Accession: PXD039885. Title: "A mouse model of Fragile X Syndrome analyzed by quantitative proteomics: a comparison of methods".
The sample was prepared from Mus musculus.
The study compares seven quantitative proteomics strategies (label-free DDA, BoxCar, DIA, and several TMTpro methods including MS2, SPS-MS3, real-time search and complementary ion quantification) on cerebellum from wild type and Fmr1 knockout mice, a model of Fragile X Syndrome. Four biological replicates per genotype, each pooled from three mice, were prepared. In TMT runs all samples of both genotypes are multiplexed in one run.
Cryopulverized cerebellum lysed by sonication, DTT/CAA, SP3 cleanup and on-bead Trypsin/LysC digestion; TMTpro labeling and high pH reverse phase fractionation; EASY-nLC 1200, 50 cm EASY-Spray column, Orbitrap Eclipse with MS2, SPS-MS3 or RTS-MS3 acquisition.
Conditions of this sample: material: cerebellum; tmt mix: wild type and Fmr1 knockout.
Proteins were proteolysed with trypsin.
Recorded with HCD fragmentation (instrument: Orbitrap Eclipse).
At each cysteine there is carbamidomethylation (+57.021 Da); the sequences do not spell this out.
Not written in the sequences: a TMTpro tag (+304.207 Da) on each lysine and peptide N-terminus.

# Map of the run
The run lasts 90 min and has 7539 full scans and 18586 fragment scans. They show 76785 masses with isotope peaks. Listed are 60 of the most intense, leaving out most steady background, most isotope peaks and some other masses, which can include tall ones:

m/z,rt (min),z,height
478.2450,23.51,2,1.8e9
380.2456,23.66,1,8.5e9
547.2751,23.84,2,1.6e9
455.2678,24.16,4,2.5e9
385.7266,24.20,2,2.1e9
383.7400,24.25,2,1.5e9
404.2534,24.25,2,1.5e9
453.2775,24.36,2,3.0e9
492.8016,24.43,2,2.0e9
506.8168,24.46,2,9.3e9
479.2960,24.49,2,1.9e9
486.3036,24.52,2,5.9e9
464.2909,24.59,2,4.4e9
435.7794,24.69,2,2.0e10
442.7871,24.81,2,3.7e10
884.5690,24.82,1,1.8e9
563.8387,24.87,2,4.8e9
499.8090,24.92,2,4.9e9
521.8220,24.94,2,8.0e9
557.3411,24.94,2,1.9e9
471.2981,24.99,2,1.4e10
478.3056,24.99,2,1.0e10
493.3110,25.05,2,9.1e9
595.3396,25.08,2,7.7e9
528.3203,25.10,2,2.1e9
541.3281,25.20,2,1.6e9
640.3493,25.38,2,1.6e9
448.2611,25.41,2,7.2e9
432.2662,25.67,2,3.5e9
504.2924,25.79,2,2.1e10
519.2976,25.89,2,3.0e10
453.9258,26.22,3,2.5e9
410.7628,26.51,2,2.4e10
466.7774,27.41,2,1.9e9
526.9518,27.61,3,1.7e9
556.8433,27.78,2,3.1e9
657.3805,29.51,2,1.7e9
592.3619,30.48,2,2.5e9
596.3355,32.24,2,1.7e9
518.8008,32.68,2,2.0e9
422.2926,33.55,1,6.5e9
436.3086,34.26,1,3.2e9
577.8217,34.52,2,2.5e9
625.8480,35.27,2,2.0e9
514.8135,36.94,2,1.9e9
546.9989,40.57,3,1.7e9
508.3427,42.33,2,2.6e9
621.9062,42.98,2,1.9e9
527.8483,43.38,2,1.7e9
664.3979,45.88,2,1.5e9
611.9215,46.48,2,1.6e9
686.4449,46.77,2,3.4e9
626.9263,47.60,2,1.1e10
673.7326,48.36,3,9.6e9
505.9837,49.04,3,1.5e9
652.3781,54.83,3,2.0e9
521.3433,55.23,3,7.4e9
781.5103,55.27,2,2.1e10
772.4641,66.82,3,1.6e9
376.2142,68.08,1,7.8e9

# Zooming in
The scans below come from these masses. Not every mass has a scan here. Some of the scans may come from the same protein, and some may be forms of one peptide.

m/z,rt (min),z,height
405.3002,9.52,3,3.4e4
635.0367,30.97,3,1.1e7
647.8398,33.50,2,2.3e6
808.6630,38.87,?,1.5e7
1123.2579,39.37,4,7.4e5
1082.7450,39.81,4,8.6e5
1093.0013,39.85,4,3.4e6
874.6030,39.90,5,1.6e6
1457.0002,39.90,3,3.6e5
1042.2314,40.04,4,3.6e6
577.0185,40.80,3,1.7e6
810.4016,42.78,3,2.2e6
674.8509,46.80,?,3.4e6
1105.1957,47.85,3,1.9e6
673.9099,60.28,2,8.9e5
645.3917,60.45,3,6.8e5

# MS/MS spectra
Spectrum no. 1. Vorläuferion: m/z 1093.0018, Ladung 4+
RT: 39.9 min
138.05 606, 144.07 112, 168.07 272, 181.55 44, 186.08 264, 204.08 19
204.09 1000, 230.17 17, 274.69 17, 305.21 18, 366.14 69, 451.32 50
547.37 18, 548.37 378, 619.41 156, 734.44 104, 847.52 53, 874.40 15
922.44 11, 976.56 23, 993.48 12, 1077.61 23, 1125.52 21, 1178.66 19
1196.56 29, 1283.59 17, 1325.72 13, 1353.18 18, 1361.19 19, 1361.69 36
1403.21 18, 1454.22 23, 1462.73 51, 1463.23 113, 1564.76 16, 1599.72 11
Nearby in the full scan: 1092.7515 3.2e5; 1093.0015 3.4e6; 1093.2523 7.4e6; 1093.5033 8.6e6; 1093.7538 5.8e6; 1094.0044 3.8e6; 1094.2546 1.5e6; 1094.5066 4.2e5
Best hit: GTNESEASSTQFTTEIDAPK plus an N-glycan near 1648 Da; its composition is open
Confidence in the match: 90%
Ions assigned: 138.05 oxonium HexNAc fragment, 144.07 oxonium HexNAc fragment, 168.07 oxonium HexNAc-2H2O, 186.08 oxonium HexNAc-H2O, 204.09 oxonium HexNAc, 274.69 y2++, 305.21 cleaved tag, 366.14 oxonium HexHexNAc, 451.32 y1, 548.37 y2, 619.41 y3, 734.44 y4, 847.52 y5, 922.44 b6, 976.56 y6, 993.48 b7, 1077.61 y7, 1178.66 y8, 1325.72 y9, 1361.19 Y0++, 1361.69 Y0++ M+1, 1462.73 Y1++, 1463.23 Y1++ M+1

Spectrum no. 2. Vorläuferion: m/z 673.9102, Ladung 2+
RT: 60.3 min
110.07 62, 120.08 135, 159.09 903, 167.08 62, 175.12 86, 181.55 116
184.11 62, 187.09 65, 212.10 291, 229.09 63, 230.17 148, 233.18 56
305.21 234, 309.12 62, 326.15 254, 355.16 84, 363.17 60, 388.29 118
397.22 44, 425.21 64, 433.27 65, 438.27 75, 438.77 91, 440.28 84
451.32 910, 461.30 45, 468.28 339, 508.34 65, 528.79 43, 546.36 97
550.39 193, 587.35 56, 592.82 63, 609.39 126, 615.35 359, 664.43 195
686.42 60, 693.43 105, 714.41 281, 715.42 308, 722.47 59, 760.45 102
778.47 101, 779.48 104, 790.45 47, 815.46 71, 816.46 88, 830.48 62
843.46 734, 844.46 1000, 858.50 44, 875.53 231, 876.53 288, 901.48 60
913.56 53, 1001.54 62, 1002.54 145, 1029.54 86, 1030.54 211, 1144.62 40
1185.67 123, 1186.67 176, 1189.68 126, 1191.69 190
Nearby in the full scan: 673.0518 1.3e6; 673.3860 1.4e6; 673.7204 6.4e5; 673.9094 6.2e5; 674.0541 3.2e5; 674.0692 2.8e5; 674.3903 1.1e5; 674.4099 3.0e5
Best hit: ELVNWLIR
Confidence in the match: 90%
Ions assigned: 159.09 immonium W, 175.12 y1, 305.21 cleaved tag, 760.45 b4, 913.56 y7

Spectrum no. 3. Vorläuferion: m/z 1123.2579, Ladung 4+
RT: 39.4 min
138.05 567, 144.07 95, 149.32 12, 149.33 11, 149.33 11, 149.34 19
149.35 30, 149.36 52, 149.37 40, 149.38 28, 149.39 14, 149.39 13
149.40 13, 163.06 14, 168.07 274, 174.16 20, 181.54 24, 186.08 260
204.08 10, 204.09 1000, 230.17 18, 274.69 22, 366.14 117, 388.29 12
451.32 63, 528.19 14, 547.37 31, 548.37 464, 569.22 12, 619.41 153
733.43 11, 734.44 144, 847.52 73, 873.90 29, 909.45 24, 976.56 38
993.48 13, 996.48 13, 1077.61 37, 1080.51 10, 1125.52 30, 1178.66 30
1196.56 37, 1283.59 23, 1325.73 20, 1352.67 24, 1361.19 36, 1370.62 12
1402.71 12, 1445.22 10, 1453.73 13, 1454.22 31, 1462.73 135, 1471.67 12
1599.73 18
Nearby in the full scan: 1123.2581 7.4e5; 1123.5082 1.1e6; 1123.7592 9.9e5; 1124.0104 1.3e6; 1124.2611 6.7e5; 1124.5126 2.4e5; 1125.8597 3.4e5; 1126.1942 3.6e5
Best hit: GTNESEASSTQFTTEIDAPK, glycosylated (about 1769 Da of glycan, composition uncertain)
Confidence in the match: 90%
Ions assigned: 138.05 oxonium HexNAc fragment, 144.07 oxonium HexNAc fragment, 168.07 oxonium HexNAc-2H2O, 186.08 oxonium HexNAc-H2O, 204.09 oxonium HexNAc, 274.69 y2++, 366.14 oxonium HexHexNAc, 451.32 y1, 528.19 oxonium Hex2HexNAc, 548.37 y2, 619.41 y3, 734.44 y4, 847.52 y5, 976.56 y6, 993.48 b7, 1077.61 y7, 1080.51 b8, 1178.66 y8, 1325.73 y9, 1361.19 Y0++, 1462.73 Y1++

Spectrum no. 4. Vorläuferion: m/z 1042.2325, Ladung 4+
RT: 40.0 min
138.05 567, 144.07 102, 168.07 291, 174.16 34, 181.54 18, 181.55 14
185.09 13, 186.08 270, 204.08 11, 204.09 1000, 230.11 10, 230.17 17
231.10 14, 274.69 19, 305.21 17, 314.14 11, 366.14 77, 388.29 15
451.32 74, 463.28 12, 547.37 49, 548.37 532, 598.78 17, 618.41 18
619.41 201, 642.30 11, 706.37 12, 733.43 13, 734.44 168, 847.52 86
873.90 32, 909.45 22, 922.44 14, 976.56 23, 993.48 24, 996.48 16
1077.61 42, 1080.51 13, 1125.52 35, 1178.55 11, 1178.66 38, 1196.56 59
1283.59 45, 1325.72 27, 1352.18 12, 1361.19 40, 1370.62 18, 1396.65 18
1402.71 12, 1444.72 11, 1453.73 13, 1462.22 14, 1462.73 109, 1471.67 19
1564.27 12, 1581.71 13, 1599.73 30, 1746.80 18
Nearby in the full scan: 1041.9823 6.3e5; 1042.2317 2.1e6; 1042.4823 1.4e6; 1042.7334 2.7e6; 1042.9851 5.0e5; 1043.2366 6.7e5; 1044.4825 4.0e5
Best hit: GTNESEASSTQFTTEIDAPK plus an N-glycan near 1445 Da; its composition is open
Confidence in the match: 90%
Ions assigned: 138.05 oxonium HexNAc fragment, 144.07 oxonium HexNAc fragment, 168.07 oxonium HexNAc-2H2O, 186.08 oxonium HexNAc-H2O, 204.09 oxonium HexNAc, 230.11 internal TQ, 231.10 internal TE, 274.69 y2++, 305.21 cleaved tag, 366.14 oxonium HexHexNAc, 451.32 y1, 463.28 b2, 548.37 y2, 619.41 y3, 706.37 b4, 734.44 y4, 847.52 y5, 922.44 b6, 976.56 y6, 993.48 b7, 1077.61 y7, 1080.51 b8, 1178.66 y8, 1325.72 y9, 1361.19 Y0++, 1396.65 b11, 1462.73 Y1++, 1564.27 Y2++

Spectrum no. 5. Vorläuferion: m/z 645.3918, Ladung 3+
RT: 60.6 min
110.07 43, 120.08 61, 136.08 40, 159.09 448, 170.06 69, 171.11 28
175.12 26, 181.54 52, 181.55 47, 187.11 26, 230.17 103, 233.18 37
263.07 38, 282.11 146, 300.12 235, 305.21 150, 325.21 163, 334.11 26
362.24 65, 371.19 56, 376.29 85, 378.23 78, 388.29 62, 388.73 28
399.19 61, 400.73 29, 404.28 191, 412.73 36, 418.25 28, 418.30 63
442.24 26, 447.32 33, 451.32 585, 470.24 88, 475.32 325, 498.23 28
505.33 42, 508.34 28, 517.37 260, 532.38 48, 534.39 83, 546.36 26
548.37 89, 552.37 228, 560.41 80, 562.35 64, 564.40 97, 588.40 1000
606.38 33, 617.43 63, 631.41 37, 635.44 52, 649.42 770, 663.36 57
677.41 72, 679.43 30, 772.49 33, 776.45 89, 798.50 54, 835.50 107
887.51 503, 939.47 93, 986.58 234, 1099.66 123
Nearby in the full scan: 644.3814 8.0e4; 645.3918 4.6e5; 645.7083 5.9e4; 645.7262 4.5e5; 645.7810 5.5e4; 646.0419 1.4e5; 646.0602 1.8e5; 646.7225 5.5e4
Best hit: GLIPSDVIWPTK
Confidence in the match: 99%
Ions assigned: 159.09 immonium W, 282.11 internal PSD-H2O, 300.12 internal PSD, 305.21 cleaved tag, 325.21 y3++, 362.24 b1, 399.19 internal PSDV, 418.25 y4++, 447.32 a2, 451.32 y1, 475.32 b2, 552.37 y2, 560.41 a3, 588.40 b3, 631.41 y3-H2O, 649.42 y3, 772.49 b5, 835.50 y4, 887.51 b6, 986.58 b7, 1099.66 b8

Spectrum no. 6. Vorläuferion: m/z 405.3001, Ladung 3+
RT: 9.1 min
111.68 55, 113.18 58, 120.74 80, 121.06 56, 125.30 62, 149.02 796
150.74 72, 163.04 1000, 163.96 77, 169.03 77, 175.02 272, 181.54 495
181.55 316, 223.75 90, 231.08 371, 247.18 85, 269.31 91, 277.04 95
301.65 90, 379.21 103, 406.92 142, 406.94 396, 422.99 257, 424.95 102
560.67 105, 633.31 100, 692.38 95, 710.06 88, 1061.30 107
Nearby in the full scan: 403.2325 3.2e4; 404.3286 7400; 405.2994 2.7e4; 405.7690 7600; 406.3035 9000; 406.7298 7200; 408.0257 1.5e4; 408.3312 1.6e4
Best hit: unidentified

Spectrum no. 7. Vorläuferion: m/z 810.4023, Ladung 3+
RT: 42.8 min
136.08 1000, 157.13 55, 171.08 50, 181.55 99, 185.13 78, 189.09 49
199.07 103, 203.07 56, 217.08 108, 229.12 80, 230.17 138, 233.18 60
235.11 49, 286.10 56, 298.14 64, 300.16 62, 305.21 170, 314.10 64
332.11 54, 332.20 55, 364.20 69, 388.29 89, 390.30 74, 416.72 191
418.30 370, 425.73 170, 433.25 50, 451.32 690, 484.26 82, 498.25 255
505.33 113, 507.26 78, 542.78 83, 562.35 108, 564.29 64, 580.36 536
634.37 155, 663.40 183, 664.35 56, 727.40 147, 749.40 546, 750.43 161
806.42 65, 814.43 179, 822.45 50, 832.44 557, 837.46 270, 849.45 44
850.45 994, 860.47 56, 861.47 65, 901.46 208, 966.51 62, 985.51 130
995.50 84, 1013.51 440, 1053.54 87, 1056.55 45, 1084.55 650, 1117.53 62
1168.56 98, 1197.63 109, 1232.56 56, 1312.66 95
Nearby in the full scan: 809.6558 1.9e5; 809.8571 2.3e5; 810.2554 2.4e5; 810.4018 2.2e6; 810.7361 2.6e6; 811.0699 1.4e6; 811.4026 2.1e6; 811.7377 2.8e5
Best hit: ISEDTYALDSESSM[+15.9949]EK
Confidence in the match: 99%
Ions assigned: 136.08 immonium Y, 157.13 internal AL-CO, 185.13 internal AL, 189.09 internal SE-CO, 199.07 internal SE-H2O, 203.07 internal DS, 217.08 internal SE, 229.12 internal LD, 235.11 internal YA, 300.16 internal ALD, 305.21 cleaved tag, 314.10 internal SED-H2O, 332.11 internal SED, 332.20 y3-CH4SO++, 364.20 y3++, 390.30 a1, 418.30 b1, 451.32 y1, 505.33 b2, 562.35 y2-H2O, 580.36 y2, 634.37 b3, 663.40 y3-CH4SO, 727.40 y3, 749.40 b4, 750.43 y4-CH4SO, 814.43 y4, 822.45 a5, 832.44 b5-H2O, 837.46 y5-CH4SO, 850.45 b5, 901.46 y5, 966.51 y6-CH4SO, 985.51 a6, 995.50 b6-H2O, 1013.51 b6, 1053.54 y7-CH4SO, 1056.55 a7, 1084.55 b7, 1117.53 y7, 1168.56 y8-CH4SO, 1197.63 b8, 1232.56 y8, 1312.66 b9

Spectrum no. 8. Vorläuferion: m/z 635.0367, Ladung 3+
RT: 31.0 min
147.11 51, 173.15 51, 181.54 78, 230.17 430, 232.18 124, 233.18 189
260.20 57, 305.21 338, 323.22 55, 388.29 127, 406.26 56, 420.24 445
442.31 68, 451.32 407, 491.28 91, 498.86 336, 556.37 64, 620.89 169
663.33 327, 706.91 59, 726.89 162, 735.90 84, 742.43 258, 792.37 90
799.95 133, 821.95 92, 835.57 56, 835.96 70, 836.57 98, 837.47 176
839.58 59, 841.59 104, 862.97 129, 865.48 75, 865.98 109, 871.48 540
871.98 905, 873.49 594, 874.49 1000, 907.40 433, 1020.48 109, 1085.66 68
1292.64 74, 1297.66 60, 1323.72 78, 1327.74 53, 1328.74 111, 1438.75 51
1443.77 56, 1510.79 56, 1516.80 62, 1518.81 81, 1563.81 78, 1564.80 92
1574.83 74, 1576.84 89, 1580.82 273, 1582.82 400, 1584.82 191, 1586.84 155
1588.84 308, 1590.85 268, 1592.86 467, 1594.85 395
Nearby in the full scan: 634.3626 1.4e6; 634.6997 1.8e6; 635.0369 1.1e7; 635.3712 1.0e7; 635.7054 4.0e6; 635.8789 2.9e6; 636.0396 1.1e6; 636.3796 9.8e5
Best hit: DAGDEDLKK
Confidence in the match: 99%
Ions assigned: 305.21 cleaved tag, 420.24 b1, 442.31 y2++, 451.32 y1, 491.28 b2, 498.86 y3++, 556.37 y4++, 620.89 y5++, 663.33 b4, 706.91 y7++, 726.89 b8++, 742.43 y8++, 792.37 b5, 907.40 b6, 1020.48 b7

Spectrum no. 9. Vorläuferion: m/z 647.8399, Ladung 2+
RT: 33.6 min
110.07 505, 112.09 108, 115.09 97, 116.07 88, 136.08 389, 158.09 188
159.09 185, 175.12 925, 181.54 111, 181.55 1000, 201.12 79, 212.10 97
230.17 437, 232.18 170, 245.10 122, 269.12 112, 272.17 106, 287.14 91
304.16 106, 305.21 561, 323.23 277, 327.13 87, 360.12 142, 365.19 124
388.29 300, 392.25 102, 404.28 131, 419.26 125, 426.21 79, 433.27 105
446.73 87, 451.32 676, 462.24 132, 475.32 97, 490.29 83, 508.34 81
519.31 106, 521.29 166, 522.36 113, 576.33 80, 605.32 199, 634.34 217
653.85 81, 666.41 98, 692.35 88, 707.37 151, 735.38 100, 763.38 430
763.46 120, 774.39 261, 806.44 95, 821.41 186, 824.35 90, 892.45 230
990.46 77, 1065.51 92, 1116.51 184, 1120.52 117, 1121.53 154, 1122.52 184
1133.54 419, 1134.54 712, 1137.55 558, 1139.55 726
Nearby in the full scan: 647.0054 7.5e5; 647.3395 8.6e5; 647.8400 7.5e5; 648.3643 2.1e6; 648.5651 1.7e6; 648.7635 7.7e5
Best hit: SEWNAVER
Confidence in the match: 99%
Ions assigned: 112.09 immonium R-NH3, 158.09 y1-NH3, 159.09 immonium W, 175.12 y1, 287.14 y2-NH3, 304.16 y2, 305.21 cleaved tag, 392.25 b1, 521.29 b2, 707.37 b3, 774.39 y6, 821.41 b4, 892.45 b5

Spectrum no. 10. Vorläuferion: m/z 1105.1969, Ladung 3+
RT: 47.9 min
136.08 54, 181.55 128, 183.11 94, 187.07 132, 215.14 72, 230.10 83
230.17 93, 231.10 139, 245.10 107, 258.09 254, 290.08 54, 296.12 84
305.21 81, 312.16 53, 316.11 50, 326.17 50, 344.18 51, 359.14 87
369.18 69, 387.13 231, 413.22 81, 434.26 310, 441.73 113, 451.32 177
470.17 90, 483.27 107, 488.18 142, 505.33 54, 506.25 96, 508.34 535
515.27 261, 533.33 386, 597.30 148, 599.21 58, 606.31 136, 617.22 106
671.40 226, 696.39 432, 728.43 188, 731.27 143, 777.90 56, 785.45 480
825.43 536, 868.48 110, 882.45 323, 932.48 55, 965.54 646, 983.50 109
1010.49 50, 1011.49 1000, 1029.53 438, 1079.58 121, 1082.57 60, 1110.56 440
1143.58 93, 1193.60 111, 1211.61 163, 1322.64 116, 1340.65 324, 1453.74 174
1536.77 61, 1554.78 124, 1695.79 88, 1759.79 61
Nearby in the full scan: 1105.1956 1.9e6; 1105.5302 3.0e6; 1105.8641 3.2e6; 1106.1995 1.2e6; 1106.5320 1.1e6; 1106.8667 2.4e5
Best hit: EVYEGEVTELTPCETENPM[+15.9949]GGYGK
Confidence in the match: 99%
Ions assigned: 136.08 immonium Y, 187.07 internal EG, 215.14 internal LT, 230.10 internal PC-CO, 231.10 internal TE, 245.10 internal PM[+15.9949], 258.09 internal PC, 290.08 internal CE, 305.21 cleaved tag, 316.11 internal EGE, 326.17 internal TEL-H2O, 344.18 internal TEL, 359.14 internal TPC, 387.13 internal PCE, 434.26 b1, 451.32 y1, 483.27 y7-CH4SO++, 488.18 internal TPCE, 505.33 a2, 508.34 y2, 515.27 y7++, 533.33 b2, 617.22 internal PCETE, 671.40 y3, 696.39 b3, 728.43 y4, 731.27 internal PCETEN, 785.45 y5, 825.43 b4, 868.48 y6-CH4SO, 882.45 b5, 932.48 y6, 965.54 y7-CH4SO, 983.50 a6, 1011.49 b6, 1029.53 y7, 1079.58 y8-CH4SO, 1082.57 a7, 1110.56 b7, 1143.58 y8, 1193.60 b8-H2O, 1211.61 b8, 1322.64 b9-H2O, 1340.65 b9, 1453.74 b10, 1536.77 b11-H2O, 1554.78 b11, 1695.79 y13-CH4SO, 1759.79 y13

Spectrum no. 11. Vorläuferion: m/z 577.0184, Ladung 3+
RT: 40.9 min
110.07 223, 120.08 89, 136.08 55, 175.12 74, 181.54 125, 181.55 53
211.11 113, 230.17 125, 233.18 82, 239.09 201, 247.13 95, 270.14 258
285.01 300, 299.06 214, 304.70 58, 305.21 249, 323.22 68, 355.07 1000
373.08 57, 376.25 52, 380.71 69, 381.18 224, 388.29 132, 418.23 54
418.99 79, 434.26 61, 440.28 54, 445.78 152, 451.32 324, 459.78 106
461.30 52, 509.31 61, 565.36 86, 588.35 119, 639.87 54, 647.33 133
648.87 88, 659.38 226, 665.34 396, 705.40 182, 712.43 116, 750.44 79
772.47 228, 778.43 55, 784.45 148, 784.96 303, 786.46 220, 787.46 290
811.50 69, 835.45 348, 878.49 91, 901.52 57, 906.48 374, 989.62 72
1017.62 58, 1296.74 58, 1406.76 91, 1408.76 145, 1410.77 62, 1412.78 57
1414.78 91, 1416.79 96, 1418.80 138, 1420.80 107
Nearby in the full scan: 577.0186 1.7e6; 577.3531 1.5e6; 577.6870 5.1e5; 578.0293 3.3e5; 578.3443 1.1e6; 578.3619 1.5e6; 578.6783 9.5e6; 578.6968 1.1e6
Best hit: FRNPVVFNK
Confidence in the match: 90%
Ions assigned: 120.08 immonium F, 304.70 b2++, 305.21 cleaved tag, 451.32 y1, 459.78 b5++, 509.31 b6++, 565.36 y2, 639.87 b8++, 705.40 b3-NH3, 712.43 y3, 811.50 y4, 901.52 b5-NH3, 989.62 a6, 1017.62 b6

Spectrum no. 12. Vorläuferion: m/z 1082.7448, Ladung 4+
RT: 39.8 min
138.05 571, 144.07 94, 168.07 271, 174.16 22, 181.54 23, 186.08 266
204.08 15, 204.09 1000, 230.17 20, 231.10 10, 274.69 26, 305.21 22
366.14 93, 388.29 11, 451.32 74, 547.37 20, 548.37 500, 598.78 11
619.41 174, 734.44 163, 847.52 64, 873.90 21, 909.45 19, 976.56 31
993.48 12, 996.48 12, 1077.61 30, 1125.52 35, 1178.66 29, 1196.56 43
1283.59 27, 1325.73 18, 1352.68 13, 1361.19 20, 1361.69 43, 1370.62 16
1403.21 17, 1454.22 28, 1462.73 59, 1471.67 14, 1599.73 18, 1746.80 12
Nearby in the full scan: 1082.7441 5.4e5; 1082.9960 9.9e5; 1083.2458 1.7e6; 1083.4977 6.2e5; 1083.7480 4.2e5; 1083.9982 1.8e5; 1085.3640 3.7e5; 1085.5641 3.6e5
Best hit: GTNESEASSTQFTTEIDAPK, glycosylated (about 1607 Da of glycan, composition uncertain)
Confidence in the match: 90%
Ions assigned: 138.05 oxonium HexNAc fragment, 144.07 oxonium HexNAc fragment, 168.07 oxonium HexNAc-2H2O, 186.08 oxonium HexNAc-H2O, 204.09 oxonium HexNAc, 231.10 internal TE, 274.69 y2++, 305.21 cleaved tag, 366.14 oxonium HexHexNAc, 451.32 y1, 548.37 y2, 619.41 y3, 734.44 y4, 847.52 y5, 976.56 y6, 993.48 b7, 1077.61 y7, 1178.66 y8, 1325.73 y9, 1361.19 Y0++, 1361.69 Y0++ M+1, 1462.73 Y1++

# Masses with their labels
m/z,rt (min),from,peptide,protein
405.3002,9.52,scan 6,unknown,-
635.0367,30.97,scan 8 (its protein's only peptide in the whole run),DAGDEDLKK,Dnajb14 (rests on one peptide)
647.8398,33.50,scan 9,SEWNAVER,Pes1
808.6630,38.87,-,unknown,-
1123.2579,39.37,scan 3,"GTNESEASSTQFTTEIDAPK with an N-glycan of about 1769 Da, composition not settled",Tnr
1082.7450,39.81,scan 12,GTNESEASSTQFTTEIDAPK plus an N-glycan near 1607 Da; its composition is open,Tnr
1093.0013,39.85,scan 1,"GTNESEASSTQFTTEIDAPK with an N-glycan of about 1648 Da, composition not settled",Tnr
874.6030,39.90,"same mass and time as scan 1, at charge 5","GTNESEASSTQFTTEIDAPK with an N-glycan of about 1648 Da, composition not settled",Tnr
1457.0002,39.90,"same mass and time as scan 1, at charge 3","GTNESEASSTQFTTEIDAPK, glycosylated (about 1648 Da of glycan, composition uncertain)",Tnr
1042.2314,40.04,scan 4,GTNESEASSTQFTTEIDAPK plus an N-glycan near 1445 Da; its composition is open,Tnr
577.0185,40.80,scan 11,FRNPVVFNK,Ehbp1
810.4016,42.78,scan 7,ISEDTYALDSESSM[+15.9949]EK,Pes1
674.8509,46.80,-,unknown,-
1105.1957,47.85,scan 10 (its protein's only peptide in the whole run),EVYEGEVTELTPCETENPM[+15.9949]GGYGK,Ruvbl1 (rests on one peptide)
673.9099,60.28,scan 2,ELVNWLIR,Pikfyve
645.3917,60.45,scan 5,GLIPSDVIWPTK,Pikfyve

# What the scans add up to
- Scans 2 and 5: 2 peptides of 1-phosphatidylinositol 3-phosphate 5-kinase (Pikfyve, Q9Z1T6). These scans cover residues 389-396 and 1194-1205 of its 2097 residues.
- Scans 7 and 9: 2 peptides of Pescadillo homolog (Pes1, Q9EQ61). These scans cover residues 99-106 and 260-275 of its 584 residues.